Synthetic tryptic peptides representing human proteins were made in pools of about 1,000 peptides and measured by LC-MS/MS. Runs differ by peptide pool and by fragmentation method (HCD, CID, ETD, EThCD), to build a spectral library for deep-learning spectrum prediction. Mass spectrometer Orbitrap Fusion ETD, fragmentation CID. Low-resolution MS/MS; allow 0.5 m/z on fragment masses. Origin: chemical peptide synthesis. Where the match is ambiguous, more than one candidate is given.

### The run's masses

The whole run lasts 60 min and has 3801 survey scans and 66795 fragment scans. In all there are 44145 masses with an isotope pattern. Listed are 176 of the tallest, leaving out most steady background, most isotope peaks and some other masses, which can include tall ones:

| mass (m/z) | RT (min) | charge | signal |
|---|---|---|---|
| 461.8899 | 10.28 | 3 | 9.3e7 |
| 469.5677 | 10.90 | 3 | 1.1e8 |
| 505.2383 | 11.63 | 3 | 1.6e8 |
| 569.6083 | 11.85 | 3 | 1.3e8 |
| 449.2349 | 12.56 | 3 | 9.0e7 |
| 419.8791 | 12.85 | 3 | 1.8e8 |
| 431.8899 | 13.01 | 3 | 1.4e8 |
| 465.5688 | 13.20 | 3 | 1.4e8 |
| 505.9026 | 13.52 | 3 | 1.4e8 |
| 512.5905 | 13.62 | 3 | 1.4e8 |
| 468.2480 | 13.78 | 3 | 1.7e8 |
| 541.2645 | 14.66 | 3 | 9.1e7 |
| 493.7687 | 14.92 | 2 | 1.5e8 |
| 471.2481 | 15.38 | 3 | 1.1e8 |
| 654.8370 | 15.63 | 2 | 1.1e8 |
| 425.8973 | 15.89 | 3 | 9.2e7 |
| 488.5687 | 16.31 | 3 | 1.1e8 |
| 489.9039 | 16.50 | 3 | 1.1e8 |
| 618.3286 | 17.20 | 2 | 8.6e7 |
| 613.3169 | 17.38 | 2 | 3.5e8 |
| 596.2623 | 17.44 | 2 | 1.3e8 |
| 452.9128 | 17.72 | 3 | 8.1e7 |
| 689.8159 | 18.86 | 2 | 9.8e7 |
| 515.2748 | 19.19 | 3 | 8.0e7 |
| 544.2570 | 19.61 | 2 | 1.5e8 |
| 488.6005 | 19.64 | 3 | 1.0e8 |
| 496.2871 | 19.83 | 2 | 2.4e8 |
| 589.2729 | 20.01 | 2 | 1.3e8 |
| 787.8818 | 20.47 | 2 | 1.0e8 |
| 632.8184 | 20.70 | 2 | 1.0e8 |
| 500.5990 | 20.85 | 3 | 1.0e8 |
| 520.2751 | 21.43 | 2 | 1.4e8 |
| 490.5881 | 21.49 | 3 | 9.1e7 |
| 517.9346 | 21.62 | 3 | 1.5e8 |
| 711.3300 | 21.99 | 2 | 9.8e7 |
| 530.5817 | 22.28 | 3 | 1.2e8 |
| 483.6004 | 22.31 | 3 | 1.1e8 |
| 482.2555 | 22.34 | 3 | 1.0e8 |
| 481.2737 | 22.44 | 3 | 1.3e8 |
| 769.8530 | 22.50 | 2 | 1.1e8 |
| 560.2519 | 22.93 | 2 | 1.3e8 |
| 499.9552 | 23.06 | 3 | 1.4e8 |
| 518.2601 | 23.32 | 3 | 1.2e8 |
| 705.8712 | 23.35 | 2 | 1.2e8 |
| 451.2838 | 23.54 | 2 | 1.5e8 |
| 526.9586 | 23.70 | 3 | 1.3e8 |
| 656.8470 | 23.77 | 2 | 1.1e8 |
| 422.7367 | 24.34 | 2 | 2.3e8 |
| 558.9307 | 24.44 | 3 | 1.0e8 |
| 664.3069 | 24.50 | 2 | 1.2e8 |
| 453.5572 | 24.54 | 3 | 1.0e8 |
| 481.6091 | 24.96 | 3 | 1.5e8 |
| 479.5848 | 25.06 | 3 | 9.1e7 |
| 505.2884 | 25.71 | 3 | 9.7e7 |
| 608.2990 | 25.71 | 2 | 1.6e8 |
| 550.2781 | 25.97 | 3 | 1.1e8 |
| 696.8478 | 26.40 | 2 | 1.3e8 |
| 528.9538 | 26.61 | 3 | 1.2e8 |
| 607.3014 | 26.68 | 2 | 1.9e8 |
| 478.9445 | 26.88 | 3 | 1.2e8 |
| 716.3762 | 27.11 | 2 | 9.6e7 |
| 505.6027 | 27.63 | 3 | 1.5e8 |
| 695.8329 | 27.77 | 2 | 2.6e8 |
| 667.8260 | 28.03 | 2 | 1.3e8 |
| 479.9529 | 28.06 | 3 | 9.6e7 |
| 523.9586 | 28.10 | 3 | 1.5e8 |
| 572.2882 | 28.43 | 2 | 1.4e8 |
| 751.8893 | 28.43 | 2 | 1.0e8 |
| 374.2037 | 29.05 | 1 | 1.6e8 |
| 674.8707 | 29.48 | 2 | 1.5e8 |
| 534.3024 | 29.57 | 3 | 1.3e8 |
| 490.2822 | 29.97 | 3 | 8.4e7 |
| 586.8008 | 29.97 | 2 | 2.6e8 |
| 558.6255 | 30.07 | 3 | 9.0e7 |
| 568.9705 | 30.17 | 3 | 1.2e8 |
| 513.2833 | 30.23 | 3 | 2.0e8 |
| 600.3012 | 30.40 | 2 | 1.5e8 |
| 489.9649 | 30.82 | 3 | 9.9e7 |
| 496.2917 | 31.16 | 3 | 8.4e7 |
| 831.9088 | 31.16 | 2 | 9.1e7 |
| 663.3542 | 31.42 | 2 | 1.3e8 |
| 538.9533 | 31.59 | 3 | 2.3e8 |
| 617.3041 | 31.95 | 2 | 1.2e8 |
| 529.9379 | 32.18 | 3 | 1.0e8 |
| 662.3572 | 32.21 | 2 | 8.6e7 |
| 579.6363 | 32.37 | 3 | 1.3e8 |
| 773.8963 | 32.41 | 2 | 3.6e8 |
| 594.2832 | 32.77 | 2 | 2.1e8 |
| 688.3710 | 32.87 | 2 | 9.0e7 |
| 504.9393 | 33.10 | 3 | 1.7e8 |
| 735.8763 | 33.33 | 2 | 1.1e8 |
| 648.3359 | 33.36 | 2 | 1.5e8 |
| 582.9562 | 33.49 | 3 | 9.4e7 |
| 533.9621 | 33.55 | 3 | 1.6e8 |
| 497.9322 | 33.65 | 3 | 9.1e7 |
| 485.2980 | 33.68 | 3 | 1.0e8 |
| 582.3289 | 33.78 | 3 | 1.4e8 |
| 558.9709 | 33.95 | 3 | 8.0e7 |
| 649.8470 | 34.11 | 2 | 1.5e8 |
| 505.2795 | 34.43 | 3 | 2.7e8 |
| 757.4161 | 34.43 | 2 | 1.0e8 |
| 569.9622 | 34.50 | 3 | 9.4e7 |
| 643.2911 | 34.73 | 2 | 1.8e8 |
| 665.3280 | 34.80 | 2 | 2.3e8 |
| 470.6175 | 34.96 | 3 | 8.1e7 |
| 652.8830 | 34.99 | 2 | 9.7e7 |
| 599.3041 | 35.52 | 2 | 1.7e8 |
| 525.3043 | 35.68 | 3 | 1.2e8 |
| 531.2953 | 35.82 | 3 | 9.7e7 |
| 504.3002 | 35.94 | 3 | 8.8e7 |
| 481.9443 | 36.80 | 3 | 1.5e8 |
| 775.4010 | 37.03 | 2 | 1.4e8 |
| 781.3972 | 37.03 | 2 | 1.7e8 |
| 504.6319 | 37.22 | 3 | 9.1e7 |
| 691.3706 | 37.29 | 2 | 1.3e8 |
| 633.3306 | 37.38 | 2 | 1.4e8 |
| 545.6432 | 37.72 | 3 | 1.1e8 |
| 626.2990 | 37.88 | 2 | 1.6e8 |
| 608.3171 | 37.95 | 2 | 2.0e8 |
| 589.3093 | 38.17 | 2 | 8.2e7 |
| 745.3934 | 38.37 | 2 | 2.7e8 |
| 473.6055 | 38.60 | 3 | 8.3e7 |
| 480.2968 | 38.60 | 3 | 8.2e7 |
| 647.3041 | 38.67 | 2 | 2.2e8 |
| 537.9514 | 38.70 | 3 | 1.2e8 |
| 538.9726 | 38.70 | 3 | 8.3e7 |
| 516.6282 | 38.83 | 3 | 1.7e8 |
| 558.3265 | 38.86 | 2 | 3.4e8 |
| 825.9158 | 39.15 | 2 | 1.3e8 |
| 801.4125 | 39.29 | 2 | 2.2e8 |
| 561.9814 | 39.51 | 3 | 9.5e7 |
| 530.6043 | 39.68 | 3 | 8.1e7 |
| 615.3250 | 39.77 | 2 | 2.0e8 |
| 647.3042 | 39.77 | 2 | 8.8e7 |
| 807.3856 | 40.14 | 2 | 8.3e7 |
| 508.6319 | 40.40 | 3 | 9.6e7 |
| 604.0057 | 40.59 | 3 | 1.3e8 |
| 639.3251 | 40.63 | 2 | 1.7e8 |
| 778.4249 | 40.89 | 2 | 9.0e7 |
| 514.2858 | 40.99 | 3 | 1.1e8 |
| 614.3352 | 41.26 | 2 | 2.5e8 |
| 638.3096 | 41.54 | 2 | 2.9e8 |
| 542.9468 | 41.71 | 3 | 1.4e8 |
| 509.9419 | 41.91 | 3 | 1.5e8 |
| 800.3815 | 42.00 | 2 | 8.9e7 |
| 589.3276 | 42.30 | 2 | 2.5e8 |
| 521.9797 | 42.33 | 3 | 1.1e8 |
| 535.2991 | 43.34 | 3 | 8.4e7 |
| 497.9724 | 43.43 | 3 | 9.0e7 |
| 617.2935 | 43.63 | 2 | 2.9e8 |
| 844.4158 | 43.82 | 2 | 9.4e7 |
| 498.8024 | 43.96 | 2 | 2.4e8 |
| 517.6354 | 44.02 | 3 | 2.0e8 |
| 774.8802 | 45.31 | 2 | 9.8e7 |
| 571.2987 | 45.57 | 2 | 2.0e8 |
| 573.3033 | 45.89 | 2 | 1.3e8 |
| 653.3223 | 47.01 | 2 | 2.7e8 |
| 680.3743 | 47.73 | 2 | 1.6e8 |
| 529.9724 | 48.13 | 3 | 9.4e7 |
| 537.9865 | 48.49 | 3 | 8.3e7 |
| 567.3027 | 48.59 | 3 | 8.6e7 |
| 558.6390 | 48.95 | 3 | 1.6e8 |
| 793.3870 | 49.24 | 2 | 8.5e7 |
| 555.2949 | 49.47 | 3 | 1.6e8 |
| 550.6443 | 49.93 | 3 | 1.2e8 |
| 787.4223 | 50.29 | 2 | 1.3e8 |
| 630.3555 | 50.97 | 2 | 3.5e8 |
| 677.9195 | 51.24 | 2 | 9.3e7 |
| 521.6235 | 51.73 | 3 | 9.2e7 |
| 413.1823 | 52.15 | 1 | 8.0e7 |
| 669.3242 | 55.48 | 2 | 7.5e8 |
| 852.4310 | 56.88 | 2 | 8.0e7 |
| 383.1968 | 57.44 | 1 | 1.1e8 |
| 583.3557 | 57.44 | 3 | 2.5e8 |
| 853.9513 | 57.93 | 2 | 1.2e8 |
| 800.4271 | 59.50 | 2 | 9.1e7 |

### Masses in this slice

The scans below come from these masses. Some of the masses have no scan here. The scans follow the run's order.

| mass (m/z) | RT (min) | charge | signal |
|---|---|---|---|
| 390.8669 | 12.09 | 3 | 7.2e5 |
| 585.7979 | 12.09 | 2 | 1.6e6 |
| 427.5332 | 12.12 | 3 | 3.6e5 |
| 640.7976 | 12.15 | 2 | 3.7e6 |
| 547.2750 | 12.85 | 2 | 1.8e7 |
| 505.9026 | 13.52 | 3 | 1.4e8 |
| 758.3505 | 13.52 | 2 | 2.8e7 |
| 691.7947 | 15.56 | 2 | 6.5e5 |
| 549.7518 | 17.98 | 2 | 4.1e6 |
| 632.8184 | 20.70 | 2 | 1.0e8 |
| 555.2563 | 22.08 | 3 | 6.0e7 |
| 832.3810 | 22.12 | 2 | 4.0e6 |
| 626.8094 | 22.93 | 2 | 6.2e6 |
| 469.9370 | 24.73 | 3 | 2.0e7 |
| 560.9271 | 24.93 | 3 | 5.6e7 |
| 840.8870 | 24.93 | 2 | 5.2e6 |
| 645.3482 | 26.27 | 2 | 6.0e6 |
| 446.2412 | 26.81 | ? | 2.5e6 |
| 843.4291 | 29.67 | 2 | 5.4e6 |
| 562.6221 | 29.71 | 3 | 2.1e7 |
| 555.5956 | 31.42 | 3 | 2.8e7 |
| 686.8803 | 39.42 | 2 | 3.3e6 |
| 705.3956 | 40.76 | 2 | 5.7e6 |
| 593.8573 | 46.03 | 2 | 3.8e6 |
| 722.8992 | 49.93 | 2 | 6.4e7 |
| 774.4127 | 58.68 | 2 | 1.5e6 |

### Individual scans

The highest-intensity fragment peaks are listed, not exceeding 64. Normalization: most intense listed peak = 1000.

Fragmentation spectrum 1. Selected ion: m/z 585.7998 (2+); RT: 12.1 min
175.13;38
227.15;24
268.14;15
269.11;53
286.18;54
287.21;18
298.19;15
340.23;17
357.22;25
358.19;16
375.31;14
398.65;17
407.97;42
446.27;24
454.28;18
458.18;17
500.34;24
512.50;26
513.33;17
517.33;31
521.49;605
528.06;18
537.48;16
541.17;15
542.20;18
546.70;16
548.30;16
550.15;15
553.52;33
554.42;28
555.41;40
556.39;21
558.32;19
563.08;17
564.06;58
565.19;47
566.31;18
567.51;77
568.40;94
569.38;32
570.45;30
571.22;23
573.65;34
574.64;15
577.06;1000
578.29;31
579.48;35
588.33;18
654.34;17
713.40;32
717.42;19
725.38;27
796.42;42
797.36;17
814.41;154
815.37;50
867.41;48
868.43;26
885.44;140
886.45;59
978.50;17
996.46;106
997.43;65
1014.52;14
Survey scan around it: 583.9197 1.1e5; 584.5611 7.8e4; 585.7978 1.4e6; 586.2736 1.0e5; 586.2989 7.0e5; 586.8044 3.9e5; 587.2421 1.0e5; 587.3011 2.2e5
Matches:
  ERAPEAAAAER	0.99
Fragment matches: 577.06 precursor-18^2 | 521.49 y10^2 | 814.41 y8 | 885.44 y9 | 996.46 b10 | 997.43 b10 M+1 | 886.45 y9 M+1 | 269.11 b2-17 | 815.37 y8 M+1 | 175.13 y1 | 517.33 y5 | 725.38 b7 | 446.27 y4 | 500.34 y5-17 | 654.34 b6

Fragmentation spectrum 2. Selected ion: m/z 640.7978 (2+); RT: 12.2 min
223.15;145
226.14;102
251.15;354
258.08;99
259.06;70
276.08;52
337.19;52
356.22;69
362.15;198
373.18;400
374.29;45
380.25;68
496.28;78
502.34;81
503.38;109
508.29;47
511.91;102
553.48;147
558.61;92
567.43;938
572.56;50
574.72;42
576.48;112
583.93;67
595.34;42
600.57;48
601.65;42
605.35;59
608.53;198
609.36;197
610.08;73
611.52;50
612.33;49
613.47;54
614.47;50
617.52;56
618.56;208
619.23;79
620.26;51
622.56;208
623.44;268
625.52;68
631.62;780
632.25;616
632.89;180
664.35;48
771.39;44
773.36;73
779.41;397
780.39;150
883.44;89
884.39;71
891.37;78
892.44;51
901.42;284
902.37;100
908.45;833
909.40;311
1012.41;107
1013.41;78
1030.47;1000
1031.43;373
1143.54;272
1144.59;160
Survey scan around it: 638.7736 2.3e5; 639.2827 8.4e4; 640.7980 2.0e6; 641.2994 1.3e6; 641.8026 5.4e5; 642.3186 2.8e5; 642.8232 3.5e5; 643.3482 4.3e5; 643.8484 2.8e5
Matches:
  HLEQRDEPQE	0.99
Fragment matches: 1030.47 y8 | 567.43 b9^2 | 908.45 b7 | 631.62 precursor-18^2 | 373.18 y3 | 779.41 b6 | 1031.43 y8 M+1 | 251.15 b2 | 909.40 b7 M+1 | 901.42 y7 | 1143.54 y9 | 362.15 b3-18 | 1144.59 y9 M+1 | 780.39 b6 M+1 | 223.15 a2 | 503.38 b8^2 | 1012.41 y8-18 | 902.37 y7 M+1 | 258.08 y2-18 | 883.44 y7-18 | 502.34 y4 | 891.37 b7-17 | 773.36 y6 | 356.22 y3-17 | 380.25 b3 | 276.08 y2 | 892.44 b7-17 M+1 | 664.35 b5 | 508.29 b4 | 374.29 y3 M+1

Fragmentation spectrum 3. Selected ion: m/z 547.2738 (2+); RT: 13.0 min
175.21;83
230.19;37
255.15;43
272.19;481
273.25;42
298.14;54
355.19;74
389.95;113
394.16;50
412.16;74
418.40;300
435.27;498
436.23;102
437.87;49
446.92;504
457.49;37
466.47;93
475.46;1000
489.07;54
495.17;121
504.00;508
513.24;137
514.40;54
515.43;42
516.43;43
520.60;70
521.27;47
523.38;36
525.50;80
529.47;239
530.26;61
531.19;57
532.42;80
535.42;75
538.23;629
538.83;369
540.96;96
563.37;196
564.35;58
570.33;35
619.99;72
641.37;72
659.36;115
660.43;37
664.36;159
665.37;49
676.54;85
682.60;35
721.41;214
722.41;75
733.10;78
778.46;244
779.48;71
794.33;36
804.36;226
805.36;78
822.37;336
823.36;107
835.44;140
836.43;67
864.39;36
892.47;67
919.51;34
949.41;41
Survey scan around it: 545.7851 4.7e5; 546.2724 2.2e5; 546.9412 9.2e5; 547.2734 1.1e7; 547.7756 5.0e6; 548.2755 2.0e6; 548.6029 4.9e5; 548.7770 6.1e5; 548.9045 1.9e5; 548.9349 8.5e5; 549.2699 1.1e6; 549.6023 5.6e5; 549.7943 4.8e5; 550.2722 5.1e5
Matches:
  SGGGGGGTKYPR	0.99
Fragment matches: 475.46 y10^2 | 538.23 precursor-18^2 | 504.00 y11^2 | 446.92 y9^2 | 435.27 y3 | 272.19 y2 | 822.37 b10 | 418.40 y8^2 | 778.46 y7 | 804.36 b10-18 | 721.41 y6 | 563.37 y4 | 664.36 y5 | 835.44 y8 | 513.24 b8-18 | 659.36 b9 | 389.95 y7^2 | 823.36 b10 M+1 | 436.23 y3 M+1 | 466.47 y10-18^2 | 175.21 y1 | 722.41 y6 M+1 | 412.16 b7-18 | 355.19 b6-18 | 641.37 b9-18 | 779.48 y7 M+1 | 836.43 y8 M+1 | 892.47 y9 | 564.35 y4 M+1 | 531.19 b8 | 298.14 b5-18 | 514.40 b8-18 M+1 | 665.37 y5 M+1 | 255.15 y2-17 | 949.41 y10 | 660.43 b9 M+1 | 919.51 b11

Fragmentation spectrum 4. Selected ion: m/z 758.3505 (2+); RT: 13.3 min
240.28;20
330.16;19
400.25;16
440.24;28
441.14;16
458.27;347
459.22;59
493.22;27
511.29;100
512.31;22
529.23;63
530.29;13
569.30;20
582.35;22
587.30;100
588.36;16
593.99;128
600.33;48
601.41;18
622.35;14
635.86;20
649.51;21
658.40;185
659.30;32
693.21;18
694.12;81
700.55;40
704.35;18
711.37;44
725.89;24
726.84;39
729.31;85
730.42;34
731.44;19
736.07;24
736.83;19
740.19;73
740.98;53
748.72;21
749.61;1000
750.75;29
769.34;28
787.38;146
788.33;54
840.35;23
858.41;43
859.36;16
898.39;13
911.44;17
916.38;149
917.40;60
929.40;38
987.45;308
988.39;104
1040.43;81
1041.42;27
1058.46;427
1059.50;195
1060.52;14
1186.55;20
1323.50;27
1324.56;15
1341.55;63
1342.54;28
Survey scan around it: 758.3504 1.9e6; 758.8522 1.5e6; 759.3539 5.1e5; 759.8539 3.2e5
Matches:
  EAEKAAEEAEPADR	0.99
Fragment matches: 749.61 precursor-18^2 | 1058.46 y10 | 458.27 y4 or b4 | 987.45 y9 | 1059.50 y10 M+1 | 658.40 y6 | 916.38 y8 | 787.38 y7 | 593.99 y11^2 | 988.39 y9 M+1 | 511.29 b5-18 | 587.30 y5 | 729.31 b7 | 694.12 y13^2 | 1040.43 b10-18 or y10-18 | 529.23 b5 | 1341.55 b13 | 917.40 y8 M+1 | 788.33 y7 M+1 | 600.33 b6 | 711.37 b7-18 | 858.41 b8 | 929.40 b9 | 730.42 b7 M+1 | 659.30 y6 M+1 | 1342.54 b13 M+1 | 769.34 y7-18 | 1323.50 b13-18 | 840.35 b8-18 | 582.35 b6-18 | 330.16 b3 | 601.41 b6 M+1 | 911.44 b9-18 | 859.36 b8 M+1 | 588.36 y5 M+1 | 898.39 y8-18 | 530.29 b5 M+1

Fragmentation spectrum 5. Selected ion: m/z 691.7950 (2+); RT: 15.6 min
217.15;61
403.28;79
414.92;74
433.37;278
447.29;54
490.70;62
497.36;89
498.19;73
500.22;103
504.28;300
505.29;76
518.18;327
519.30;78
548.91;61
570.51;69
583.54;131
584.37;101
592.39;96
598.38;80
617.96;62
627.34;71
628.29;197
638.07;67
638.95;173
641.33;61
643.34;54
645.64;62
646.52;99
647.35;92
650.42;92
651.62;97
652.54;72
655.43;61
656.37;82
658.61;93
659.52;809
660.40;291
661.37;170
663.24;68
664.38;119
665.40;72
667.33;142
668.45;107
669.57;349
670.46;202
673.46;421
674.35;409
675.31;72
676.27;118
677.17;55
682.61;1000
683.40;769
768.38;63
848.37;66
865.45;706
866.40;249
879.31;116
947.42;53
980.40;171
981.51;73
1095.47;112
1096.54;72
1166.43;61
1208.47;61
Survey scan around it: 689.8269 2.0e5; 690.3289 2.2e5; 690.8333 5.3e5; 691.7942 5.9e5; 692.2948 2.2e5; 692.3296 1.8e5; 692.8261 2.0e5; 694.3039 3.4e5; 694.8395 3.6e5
Matches:
  TDADDPTYGNSAR	0.99
Fragment matches: 682.61 precursor-18^2 | 865.45 y8 | 518.18 b5 | 504.28 y5 | 433.37 y8^2 | 866.40 y8 M+1 | 980.40 y9 | 667.33 y6 | 879.31 b8 | 1095.47 y10 | 500.22 b5-18 | 403.28 b4 | 519.30 b5 M+1 | 505.29 y5 M+1 | 981.51 y9 M+1 | 1096.54 y10 M+1 | 848.37 y8-17 | 768.38 y7 | 490.70 y9^2 | 641.33 y12^2 | 217.15 b2 | 1166.43 y11 | 1208.47 b12 | 447.29 y4

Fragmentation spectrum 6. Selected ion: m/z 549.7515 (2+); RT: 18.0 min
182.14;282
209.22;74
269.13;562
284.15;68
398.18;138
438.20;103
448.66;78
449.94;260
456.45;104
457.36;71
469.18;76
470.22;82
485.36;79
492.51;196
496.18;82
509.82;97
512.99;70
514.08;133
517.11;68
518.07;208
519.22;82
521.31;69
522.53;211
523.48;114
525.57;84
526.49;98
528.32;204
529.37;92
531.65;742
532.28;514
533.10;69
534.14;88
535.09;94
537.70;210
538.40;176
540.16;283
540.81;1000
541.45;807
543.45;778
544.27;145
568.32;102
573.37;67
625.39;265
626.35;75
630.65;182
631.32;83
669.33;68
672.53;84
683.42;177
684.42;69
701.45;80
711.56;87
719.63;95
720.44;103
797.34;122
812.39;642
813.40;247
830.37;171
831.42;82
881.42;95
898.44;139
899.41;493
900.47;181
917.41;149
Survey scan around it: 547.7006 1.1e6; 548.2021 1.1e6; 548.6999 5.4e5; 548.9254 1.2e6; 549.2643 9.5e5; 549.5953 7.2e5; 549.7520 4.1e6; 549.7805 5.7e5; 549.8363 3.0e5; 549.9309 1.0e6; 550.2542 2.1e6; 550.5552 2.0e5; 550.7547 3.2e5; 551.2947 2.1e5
Matches:
  EATGKDVESY	0.98
Fragment matches: 540.81 precursor-18^2 | 812.39 b8-18 | 269.13 y2 | 899.41 b9-18 | 182.14 y1 | 449.94 y8^2 | 900.47 b9-18 M+1 | 683.42 b7-18 | 830.37 b8 | 917.41 b9 | 898.44 y8 | 398.18 y3 | 797.34 y7 | 881.42 y8-17 | 470.22 b5-17 | 831.42 b8 M+1 | 701.45 b7 | 485.36 y9^2 | 469.18 b5-18 | 284.15 b3-18

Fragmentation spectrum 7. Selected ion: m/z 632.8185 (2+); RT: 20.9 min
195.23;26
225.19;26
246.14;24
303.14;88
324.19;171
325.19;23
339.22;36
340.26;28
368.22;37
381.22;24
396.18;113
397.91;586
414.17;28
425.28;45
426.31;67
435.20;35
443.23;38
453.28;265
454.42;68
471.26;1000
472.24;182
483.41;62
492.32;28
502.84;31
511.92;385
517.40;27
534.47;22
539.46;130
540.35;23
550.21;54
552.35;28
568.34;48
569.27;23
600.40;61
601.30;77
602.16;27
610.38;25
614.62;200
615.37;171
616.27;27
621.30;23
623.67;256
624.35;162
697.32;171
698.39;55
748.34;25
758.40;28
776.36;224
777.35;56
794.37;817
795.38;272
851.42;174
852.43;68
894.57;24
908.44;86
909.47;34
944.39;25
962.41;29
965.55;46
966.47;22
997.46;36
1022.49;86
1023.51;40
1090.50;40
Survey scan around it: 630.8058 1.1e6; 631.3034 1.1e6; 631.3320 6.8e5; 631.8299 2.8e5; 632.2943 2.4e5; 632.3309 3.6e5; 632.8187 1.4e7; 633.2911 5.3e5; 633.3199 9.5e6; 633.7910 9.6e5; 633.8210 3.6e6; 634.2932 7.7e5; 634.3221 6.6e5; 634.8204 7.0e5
Matches:
  ELGGGGPPEPAGAR	0.99
Fragment matches: 471.26 y5 | 794.37 y8 | 397.91 y8^2 | 511.92 y12^2 | 795.38 y8 M+1 | 453.28 y5-18 or b6-18 | 623.67 precursor-18^2 | 776.36 b9-18 or y8-18 | 472.24 y5 M+1 | 851.42 y9 | 697.32 y7 | 396.18 b5-18 | 303.14 y3 | 1022.49 y12 | 908.44 y10 | 852.43 y9 M+1 | 426.31 y9^2 | 600.40 y6 | 698.39 y7 M+1 | 550.21 b7-18 | 965.55 y11 | 1023.51 y12 M+1 | 1090.50 b13 | 443.23 a6 | 339.22 b4-18 | 909.47 y10 M+1 | 962.41 b11 | 414.17 b5 | 225.19 b2-18 | 944.39 b11-18 | 246.14 y2 | 966.47 y11 M+1

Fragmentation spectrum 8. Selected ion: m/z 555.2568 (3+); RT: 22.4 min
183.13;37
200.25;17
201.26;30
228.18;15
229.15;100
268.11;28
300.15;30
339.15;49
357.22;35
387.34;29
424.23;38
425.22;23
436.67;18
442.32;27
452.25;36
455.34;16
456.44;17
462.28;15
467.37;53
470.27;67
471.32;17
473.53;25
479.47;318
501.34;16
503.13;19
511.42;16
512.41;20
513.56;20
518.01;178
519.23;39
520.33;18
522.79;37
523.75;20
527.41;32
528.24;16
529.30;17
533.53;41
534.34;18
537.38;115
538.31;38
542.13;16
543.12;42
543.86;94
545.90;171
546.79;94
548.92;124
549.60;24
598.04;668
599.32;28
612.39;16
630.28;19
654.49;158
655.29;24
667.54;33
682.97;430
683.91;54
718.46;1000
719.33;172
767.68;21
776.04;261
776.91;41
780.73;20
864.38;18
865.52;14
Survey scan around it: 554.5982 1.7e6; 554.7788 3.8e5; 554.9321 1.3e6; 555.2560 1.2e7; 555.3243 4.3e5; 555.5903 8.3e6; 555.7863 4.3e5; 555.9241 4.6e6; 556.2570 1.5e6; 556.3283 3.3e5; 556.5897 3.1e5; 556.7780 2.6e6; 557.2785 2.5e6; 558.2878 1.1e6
Matches:
  LDAGLC(+57.02)TC(+57.02)PREESR	0.99
Fragment matches: 718.46 y12^2 | 598.04 y9^2 | 682.97 y11^2 | 479.47 y12^3 | 776.04 y13^2 | 518.01 y8^2 | 654.49 y10^2 | 229.15 b2 | 470.27 b5 | 467.37 y7^2 | 452.25 b5-18 | 357.22 b4 | 300.15 b3 | 471.32 b5 M+1

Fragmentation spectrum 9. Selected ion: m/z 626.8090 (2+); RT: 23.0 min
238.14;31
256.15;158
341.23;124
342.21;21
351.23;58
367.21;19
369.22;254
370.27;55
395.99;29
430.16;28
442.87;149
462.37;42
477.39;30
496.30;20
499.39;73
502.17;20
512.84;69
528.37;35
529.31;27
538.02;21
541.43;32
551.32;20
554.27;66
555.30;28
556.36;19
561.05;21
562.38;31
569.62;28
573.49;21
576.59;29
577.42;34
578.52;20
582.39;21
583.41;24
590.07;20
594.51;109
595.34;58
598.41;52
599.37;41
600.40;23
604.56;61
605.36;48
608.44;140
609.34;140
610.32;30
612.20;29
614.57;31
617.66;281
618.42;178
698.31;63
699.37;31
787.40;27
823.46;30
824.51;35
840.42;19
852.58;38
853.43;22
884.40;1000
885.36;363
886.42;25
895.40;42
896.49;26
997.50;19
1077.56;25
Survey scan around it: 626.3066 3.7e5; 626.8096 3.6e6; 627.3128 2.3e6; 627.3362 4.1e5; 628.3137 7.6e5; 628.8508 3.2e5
Matches:
  SPALPGGRSPGPC(+57.02)	0.99
Fragment matches: 884.40 y9 | 885.36 y9 M+1 | 617.66 precursor-18^2 | 369.22 b4 | 256.15 b3 | 442.87 y9^2 | 341.23 a4 | 351.23 b4-18 | 370.27 b4 M+1 | 562.38 b7-18 | 238.14 b3-18 | 823.46 b9 | 430.16 y4 | 787.40 y8

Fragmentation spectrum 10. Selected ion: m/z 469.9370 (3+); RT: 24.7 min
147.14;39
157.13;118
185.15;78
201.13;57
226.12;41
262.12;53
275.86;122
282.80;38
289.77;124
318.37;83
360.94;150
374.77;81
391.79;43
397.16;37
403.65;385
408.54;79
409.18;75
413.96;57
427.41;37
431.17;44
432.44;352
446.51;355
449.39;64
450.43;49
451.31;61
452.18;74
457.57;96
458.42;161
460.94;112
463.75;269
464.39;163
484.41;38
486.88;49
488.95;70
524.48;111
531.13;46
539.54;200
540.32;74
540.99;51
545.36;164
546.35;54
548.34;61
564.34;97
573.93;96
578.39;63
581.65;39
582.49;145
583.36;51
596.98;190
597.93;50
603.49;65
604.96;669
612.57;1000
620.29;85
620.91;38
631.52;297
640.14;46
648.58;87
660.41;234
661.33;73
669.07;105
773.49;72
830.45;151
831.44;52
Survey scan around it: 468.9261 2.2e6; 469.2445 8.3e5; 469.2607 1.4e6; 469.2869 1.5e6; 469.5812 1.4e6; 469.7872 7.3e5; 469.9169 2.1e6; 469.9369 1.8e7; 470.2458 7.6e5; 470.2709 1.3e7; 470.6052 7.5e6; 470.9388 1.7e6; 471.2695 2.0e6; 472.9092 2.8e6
Matches:
  ALKQHGLDLAVDK	0.99
Fragment matches: 612.57 y11^2 | 446.51 y12^3 | 432.44 b8^2 | 631.52 b12^2 | 660.41 y6 | 539.54 y10-18^2 | 545.36 y5 | 830.45 y8 | 289.77 b5^2 | 157.13 a2 or b3^2 | 524.48 b10^2 | 669.07 y12^2 | 573.93 b11^2 | 318.37 b6^2 | 374.77 b7^2 | 185.15 b2 | 661.33 y6 M+1 | 773.49 y7 | 488.95 b9^2 | 578.39 b5 | 548.34 y10^2 | 546.35 y5 M+1 | 262.12 y2 | 831.44 y8 M+1 | 147.14 y1 | 484.41 y9^2

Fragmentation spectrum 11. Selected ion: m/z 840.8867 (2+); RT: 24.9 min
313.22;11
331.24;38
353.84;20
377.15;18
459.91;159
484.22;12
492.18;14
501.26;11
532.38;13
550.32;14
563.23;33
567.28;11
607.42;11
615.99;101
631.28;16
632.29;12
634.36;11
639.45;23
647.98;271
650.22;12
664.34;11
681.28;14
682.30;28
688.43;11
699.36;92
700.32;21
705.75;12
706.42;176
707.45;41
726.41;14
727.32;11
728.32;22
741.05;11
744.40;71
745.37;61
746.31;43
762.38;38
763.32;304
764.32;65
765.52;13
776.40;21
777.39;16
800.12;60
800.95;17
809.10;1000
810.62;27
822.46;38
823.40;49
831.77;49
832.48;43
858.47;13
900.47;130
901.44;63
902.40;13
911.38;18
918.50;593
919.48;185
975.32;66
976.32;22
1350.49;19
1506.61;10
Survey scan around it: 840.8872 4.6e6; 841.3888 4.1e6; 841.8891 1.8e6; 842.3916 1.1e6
Matches:
  LSADNM(+15.99)DPDFVERR	0.99
Fragment matches: 918.50 y7 | 763.32 b7 | 647.98 y10^2 | 919.48 y7 M+1 | 706.42 y5 | 459.91 y7^2 | 900.47 y7-18 | 975.32 b9 | 764.32 b7 M+1 | 707.45 y5 M+1 | 331.24 y2 | 976.32 b9 M+1 | 631.28 b6-17 | 484.22 b5-17

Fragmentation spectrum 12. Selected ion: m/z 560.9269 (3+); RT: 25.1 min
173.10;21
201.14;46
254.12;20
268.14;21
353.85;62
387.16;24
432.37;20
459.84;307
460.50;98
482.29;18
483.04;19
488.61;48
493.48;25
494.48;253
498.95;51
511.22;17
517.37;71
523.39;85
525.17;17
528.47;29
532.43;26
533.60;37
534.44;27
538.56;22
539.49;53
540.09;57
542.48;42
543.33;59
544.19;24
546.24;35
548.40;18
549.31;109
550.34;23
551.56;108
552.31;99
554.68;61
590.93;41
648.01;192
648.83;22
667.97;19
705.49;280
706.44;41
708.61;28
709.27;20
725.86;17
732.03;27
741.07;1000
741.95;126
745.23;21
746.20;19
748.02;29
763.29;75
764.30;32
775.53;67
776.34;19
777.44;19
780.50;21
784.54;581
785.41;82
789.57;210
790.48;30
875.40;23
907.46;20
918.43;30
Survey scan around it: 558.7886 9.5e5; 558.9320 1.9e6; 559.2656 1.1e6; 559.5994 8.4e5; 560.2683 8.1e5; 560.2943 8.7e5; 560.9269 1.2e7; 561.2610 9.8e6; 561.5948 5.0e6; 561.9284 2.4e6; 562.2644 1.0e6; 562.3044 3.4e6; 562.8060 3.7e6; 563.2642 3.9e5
The same neutral mass as scan 11, in a different charge state and at about the same time. Shared peaks include scan 11's b7, y7, y7^2 and y10^2.
Matches:
  LSADNM(+15.99)DPDFVERR	0.99
Fragment matches: 741.07 y12^2 | 784.54 y13^2 | 459.84 y7^2 | 705.49 y11^2 | 494.48 y12^3 | 648.01 y10^2 | 523.39 y13^3 | 763.29 b7 | 201.14 b2 | 590.93 y9^2 | 764.30 b7 M+1 | 918.43 y7 | 387.16 b4 | 173.10 a2 | 254.12 b3-18

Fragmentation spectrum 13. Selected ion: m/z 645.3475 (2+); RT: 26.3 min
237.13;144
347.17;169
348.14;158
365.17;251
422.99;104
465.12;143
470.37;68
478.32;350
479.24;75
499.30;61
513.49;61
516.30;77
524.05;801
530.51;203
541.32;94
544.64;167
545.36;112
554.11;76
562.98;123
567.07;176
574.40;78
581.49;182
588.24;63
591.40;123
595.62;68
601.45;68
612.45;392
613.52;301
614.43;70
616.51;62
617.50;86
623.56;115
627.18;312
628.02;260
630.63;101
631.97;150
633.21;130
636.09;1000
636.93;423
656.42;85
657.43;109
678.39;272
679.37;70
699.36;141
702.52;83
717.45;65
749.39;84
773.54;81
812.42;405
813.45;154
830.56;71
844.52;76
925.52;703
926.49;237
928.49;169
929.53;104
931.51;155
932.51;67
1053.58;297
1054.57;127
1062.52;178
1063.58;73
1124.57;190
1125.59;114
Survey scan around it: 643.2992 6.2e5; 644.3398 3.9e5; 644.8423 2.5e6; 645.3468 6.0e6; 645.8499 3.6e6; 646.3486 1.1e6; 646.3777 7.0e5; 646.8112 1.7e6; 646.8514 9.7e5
Matches:
  VQNKAASLIQAM(+15.99)	0.99
Fragment matches: 636.09 precursor-18^2 | 925.52 b9 | 812.42 b8 | 612.45 b6 | 478.32 y4 | 1053.58 b10 | 678.39 y6 | 365.17 y3 | 926.49 b9 M+1 | 1124.57 b11 | 1062.52 y10 | 347.17 y3-18 | 931.51 y9-17 | 813.45 b8 M+1 | 237.13 y2 | 699.36 b7 | 1054.57 b10 M+1 | 591.40 y5 | 562.98 b11^2 | 1125.59 b11 M+1 | 541.32 b5 | 749.39 y7 | 574.40 y5-17 | 479.24 y4 M+1 | 1063.58 y10 M+1 | 679.37 y6 M+1 | 470.37 b4 | 932.51 y9-17 M+1

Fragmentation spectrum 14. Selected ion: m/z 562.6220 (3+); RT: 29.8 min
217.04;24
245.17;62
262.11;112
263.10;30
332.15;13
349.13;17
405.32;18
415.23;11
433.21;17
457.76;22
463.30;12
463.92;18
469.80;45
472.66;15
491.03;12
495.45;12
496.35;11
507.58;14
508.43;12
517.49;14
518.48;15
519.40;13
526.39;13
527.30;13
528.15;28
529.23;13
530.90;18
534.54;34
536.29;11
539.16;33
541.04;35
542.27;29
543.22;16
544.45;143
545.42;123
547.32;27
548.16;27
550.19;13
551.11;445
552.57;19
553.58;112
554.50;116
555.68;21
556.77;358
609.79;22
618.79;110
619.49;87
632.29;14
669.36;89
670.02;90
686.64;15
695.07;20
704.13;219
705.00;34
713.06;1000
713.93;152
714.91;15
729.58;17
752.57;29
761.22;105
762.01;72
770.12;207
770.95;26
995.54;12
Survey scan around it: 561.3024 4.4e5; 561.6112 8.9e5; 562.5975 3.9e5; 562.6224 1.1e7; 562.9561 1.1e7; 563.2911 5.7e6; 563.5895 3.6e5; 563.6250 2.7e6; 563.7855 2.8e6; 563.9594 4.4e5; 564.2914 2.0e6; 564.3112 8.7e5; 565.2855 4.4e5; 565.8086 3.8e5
Matches:
  FNSTEYQVVTRVDK	0.99
Fragment matches: 713.06 y12^2 or b12^2 | 556.77 precursor-18^3 | 704.13 b12-18^2 or y12-18^2 | 770.12 y13^2 | 554.50 y9^2 | 262.11 y2 or b2 | 618.79 y10^2 | 669.36 y11^2 | 609.79 y10-18^2

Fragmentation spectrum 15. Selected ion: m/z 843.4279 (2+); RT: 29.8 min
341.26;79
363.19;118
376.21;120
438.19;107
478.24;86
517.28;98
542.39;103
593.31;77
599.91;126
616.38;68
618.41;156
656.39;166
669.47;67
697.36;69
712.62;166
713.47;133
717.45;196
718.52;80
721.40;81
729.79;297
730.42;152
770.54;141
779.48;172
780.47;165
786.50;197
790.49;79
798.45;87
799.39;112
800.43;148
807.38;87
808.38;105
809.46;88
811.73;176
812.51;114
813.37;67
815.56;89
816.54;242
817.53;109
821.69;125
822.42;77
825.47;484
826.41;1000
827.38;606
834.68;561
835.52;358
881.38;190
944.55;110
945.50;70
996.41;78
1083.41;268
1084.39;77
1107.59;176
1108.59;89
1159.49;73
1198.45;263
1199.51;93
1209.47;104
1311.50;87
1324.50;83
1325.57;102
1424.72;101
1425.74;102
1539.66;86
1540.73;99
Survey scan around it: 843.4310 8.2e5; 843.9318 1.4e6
Matches:
  FNSTEYQVVTRVDK	0.99
Fragment matches: 834.68 precursor-18^2 | 816.54 y7 | 717.45 y6 | 1107.59 y9 | 618.41 y5 | 944.55 y8 | 817.53 y7 M+1 | 1325.57 b11 | 1424.72 y12 or b12 | 1540.73 b13 M+1 | 517.28 y4 | 1108.59 y9 M+1 | 798.45 y7-18 | 1539.66 b13 | 718.52 y6 M+1 | 945.50 y8 M+1 | 669.47 y11^2

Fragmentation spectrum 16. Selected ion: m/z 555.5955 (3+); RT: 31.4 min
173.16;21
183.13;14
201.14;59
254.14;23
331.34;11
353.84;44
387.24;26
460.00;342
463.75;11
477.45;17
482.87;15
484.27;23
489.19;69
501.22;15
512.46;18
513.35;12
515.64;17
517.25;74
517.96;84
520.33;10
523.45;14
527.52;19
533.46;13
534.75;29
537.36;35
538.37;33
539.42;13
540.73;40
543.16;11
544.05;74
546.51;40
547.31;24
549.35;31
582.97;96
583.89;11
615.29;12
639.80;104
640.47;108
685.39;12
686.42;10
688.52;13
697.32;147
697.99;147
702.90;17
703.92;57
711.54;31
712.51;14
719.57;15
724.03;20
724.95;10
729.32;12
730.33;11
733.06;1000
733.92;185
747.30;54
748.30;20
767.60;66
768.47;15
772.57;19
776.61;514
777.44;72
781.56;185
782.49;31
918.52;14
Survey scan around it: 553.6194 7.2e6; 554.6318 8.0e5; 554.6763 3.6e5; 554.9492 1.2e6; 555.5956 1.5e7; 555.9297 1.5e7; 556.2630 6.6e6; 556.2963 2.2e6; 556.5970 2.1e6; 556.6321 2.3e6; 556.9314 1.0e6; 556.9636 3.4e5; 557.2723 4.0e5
Against scan 11, this peptide measures about 15.99 Da lighter. The peaks in common include scan 11's y7^2. Moved by the same mass, divided by the ion's charge: that scan's b7 to 747.30, y10^2 to 639.80.
Matches:
  LSADNMDPDFVERR	0.99
Fragment matches: 733.06 y12^2 | 776.61 y13^2 | 460.00 y7^2 | 697.32 y11^2 | 639.80 y10^2 | 582.97 y9^2 | 517.25 y8^2 | 201.14 b2 | 747.30 b7 | 353.84 y5^2 | 387.24 b4 | 484.27 b5-17 | 254.14 b3-18 | 173.16 a2 | 748.30 b7 M+1

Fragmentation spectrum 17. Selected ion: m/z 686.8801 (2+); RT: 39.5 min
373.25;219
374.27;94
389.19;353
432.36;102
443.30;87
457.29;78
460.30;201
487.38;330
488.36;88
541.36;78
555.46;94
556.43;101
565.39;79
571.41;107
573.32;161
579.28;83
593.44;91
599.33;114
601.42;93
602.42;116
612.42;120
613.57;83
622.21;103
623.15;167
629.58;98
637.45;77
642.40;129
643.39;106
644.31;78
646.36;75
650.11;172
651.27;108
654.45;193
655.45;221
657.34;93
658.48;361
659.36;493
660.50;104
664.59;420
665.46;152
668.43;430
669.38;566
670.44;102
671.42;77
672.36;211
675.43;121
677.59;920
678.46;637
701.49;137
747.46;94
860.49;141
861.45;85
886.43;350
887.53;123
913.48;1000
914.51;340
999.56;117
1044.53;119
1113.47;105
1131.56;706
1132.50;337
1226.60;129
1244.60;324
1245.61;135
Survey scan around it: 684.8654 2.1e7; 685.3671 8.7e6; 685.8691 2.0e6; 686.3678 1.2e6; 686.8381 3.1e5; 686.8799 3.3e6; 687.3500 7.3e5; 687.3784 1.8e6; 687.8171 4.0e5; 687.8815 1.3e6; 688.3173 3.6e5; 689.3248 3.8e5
Matches:
  KISMPDVDLNLK	0.99
Fragment matches: 913.48 y8 | 677.59 precursor-18^2 | 1131.56 y10 | 886.43 b8 | 914.51 y8 M+1 | 1132.50 y10 M+1 | 487.38 y4 | 1244.60 y11 | 672.36 b6 | 460.30 b4 | 701.49 y6 | 1245.61 y11 M+1 | 1226.60 b11 | 887.53 b8 M+1 | 1044.53 y9 | 999.56 b9 | 602.42 y5 | 1113.47 b10 | 432.36 a4 | 374.27 y3 | 488.36 y4 M+1 | 443.30 b4-17 | 457.29 y8^2

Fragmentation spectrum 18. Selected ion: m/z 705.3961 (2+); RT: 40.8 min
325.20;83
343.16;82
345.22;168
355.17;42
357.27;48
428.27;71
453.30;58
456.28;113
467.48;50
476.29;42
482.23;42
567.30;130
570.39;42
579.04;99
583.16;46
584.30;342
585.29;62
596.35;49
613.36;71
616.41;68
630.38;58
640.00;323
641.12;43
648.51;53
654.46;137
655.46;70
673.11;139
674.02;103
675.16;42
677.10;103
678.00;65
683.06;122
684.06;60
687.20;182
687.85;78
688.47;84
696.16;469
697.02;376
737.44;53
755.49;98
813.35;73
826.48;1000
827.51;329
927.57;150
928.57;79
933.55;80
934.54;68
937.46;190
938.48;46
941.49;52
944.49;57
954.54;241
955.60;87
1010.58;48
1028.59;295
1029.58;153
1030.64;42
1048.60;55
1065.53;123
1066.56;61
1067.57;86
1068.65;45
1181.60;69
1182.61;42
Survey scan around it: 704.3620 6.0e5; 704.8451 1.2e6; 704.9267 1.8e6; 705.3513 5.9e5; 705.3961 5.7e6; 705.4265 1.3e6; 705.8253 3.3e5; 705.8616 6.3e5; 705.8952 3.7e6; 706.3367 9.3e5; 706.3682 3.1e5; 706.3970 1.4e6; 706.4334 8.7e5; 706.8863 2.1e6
Matches:
  MPNLQPISALPTK	0.99
Fragment matches: 826.48 y8 | 696.16 precursor-18^2 | 584.30 b5 | 827.51 y8 M+1 | 640.00 y12^2 | 954.54 y9 | 937.46 y9-17 | 345.22 y3 | 567.30 b5-17 | 1065.53 b10 | 456.28 b4 | 955.60 y9 M+1 | 1067.57 y10 | 325.20 b3-18 | 343.16 b3 | 428.27 a4 | 1181.60 y11 | 616.41 y6 | 585.29 b5 M+1 | 1066.56 b10 M+1 | 1048.60 b10-17 | 938.48 y9-17 M+1 | 1068.65 y10 M+1 | 1182.61 y11 M+1

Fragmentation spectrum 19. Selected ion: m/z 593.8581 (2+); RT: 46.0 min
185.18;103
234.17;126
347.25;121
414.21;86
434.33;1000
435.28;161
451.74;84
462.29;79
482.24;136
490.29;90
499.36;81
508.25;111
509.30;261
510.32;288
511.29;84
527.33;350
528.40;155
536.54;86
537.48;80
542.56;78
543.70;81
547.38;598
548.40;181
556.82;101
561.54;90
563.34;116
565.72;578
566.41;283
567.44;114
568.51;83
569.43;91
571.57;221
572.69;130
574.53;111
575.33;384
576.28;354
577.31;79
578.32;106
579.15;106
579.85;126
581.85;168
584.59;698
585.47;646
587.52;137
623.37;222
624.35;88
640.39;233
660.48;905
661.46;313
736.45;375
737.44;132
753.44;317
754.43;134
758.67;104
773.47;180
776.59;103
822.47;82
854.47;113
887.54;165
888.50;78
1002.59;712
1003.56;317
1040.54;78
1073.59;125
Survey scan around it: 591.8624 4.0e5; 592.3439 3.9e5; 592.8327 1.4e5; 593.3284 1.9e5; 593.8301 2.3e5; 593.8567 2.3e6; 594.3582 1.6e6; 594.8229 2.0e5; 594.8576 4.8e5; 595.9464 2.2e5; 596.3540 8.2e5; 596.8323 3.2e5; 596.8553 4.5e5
Matches:
  LADNLLISLSK	0.99
Fragment matches: 434.33 y4 | 660.48 y6 | 1002.59 y9 | 584.59 precursor-18^2 | 547.38 y5 | 736.45 b7-17 | 527.33 b5 | 753.44 b7 | 1003.56 y9 M+1 | 661.46 y6 M+1 | 510.32 b5-17 | 509.30 b5-18 | 640.39 b6 | 623.37 b6-17 | 548.40 y5 M+1 | 773.47 y7 | 887.54 y8 | 435.28 y4 M+1 | 528.40 b5 M+1 | 754.43 b7 M+1 | 737.44 b7-17 M+1 | 234.17 y2 | 1073.59 y10 | 347.25 y3 | 185.18 b2 | 624.35 b6-17 M+1 | 414.21 b4 | 511.29 b5-17 M+1 | 822.47 b8-18 | 888.50 y8 M+1 | 1040.54 b10

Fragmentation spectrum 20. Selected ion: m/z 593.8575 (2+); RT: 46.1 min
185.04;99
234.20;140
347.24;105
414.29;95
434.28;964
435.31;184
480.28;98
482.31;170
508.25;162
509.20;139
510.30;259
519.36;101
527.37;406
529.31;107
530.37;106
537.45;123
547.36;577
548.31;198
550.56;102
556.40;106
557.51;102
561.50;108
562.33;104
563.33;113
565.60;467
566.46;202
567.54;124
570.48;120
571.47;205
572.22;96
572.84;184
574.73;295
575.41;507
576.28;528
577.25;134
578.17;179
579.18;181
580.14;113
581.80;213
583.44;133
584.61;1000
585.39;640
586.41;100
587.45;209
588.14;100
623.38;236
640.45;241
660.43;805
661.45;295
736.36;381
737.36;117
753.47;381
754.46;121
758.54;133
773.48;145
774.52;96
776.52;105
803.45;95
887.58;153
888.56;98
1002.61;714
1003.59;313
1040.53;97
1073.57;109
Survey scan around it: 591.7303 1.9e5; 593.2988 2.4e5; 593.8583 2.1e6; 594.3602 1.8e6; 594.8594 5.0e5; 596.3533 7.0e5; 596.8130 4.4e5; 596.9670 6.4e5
Same precursor as scan 19 and at about the same time. Recurring here: that scan's y3, y4, y5, y6, y7, y8, y9 and y10.
Matches:
  LADNLLISLSK	0.99
Fragment matches: 584.61 precursor-18^2 | 434.28 y4 | 660.43 y6 | 1002.61 y9 | 547.36 y5 | 527.37 b5 | 753.47 b7 | 1003.59 y9 M+1 | 661.45 y6 M+1 | 510.30 b5-17 | 640.45 b6 | 623.38 b6-17 | 548.31 y5 M+1 | 435.31 y4 M+1 | 887.58 y8 | 773.48 y7 | 234.20 y2 | 537.45 y10^2 | 754.46 b7 M+1 | 1073.57 y10 | 529.31 y5-18 | 347.24 y3 | 185.04 b2 | 888.56 y8 M+1 | 1040.53 b10 | 414.29 b4

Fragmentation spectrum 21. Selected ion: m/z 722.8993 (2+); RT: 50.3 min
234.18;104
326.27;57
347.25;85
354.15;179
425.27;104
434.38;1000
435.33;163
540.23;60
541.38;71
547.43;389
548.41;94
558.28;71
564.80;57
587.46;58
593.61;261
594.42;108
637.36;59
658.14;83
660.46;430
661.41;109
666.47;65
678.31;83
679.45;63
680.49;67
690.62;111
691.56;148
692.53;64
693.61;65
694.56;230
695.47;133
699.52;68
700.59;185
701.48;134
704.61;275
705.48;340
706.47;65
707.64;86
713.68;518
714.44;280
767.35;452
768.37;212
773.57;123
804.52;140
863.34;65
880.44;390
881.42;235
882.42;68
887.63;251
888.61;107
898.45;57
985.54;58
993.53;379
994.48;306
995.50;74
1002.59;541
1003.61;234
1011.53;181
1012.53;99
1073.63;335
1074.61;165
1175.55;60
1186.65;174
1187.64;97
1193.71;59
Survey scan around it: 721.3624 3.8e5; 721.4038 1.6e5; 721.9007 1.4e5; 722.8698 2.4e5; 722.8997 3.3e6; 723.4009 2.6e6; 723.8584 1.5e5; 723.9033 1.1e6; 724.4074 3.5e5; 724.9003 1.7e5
Against scan 19, this peptide measures about 258.08 Da heavier. The peaks in common include that scan's y3, y4, y5, y6, y7, y8, y9 and y10. Shifted by that mass: that scan's b6 to 898.45 (b8 here), b7 to 1011.53 (b9 here).
Matches:
  EELADNLLISLSK	0.99
Fragment matches: 434.38 y4 | 1002.59 y9 | 713.68 precursor-18^2 | 767.35 b7-18 | 660.46 y6 | 880.44 b8-18 | 547.43 y5 | 993.53 b9-18 | 1073.63 y10 | 994.48 b9-18 M+1 | 887.63 y8 | 1003.61 y9 M+1 | 1011.53 b9 | 354.15 b3-18 | 1186.65 y11 | 1074.61 y10 M+1 | 435.33 y4 M+1 | 773.57 y7 | 661.41 y6 M+1 | 888.61 y8 M+1 | 234.18 y2 | 425.27 b4-18 | 1012.53 b9 M+1 | 1187.64 y11 M+1 | 548.41 y5 M+1 | 347.25 y3 | 558.28 b5 | 540.23 b5-18 | 1193.71 b11-18 | 985.54 y9-17 | 898.45 b8

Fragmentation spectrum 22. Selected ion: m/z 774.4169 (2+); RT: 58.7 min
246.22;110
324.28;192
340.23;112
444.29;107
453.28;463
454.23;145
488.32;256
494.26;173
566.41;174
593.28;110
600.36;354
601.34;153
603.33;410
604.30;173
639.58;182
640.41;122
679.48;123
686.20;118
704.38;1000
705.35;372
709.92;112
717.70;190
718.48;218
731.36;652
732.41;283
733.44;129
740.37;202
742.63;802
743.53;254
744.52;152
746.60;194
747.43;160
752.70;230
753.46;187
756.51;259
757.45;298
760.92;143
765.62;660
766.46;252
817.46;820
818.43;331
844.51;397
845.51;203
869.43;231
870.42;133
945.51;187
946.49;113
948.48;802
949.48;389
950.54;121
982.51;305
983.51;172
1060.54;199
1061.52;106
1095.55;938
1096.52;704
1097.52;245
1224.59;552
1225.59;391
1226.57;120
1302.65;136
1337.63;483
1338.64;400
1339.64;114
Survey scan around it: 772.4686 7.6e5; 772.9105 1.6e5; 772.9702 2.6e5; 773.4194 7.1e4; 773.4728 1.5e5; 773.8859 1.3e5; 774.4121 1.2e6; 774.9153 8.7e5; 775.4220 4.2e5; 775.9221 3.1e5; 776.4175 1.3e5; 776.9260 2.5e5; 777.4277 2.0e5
Matches:
  PLLEFMITDLEAR	0.90
Fragment matches: 704.38 y6 | 1095.55 y9 | 817.46 y7 | 948.48 y8 | 1096.52 y9 M+1 | 765.62 precursor-18^2 | 731.36 b6 | 1224.59 y10 | 1337.63 y11 | 453.28 b4 | 603.33 y5 | 1338.64 y11 M+1 | 844.51 b7 | 1225.59 y10 M+1 | 949.48 y8 M+1 | 705.35 y6 M+1 | 600.36 b5 | 818.43 y7 M+1 | 732.41 b6 M+1 | 488.32 y4 | 845.51 b7 M+1 | 1060.54 b9 | 324.28 b3 | 945.51 b8 | 604.30 y5 M+1 | 601.34 b5 M+1 | 454.23 b4 M+1 | 1302.65 b11 | 946.49 b8 M+1 | 246.22 y2 | 1061.52 b9 M+1

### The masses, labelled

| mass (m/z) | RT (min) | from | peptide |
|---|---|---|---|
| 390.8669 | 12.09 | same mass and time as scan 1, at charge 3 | ERAPEAAAAER |
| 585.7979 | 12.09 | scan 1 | ERAPEAAAAER |
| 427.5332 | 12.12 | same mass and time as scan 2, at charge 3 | HLEQRDEPQE |
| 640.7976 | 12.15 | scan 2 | HLEQRDEPQE |
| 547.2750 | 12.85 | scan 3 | SGGGGGGTKYPR |
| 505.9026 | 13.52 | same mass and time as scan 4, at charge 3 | EAEKAAEEAEPADR |
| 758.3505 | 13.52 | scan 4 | EAEKAAEEAEPADR |
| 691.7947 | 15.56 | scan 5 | TDADDPTYGNSAR |
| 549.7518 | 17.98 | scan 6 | EATGKDVESY |
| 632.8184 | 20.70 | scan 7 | ELGGGGPPEPAGAR |
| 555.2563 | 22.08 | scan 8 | LDAGLC(+57.02)TC(+57.02)PREESR |
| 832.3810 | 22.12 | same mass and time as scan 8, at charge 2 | LDAGLC(+57.02)TC(+57.02)PREESR |
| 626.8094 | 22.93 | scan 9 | SPALPGGRSPGPC(+57.02) |
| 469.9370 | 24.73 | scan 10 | ALKQHGLDLAVDK |
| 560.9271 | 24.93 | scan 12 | LSADNM(+15.99)DPDFVERR |
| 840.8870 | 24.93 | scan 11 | LSADNM(+15.99)DPDFVERR |
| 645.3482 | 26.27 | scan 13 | VQNKAASLIQAM(+15.99) |
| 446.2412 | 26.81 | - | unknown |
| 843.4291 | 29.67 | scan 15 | FNSTEYQVVTRVDK |
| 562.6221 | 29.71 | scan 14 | FNSTEYQVVTRVDK |
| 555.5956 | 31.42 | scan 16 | LSADNMDPDFVERR |
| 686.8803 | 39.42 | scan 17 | KISMPDVDLNLK |
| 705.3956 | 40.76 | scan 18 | MPNLQPISALPTK |
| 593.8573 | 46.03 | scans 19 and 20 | LADNLLISLSK |
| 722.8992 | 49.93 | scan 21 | EELADNLLISLSK |
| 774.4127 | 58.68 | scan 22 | PLLEFMITDLEAR |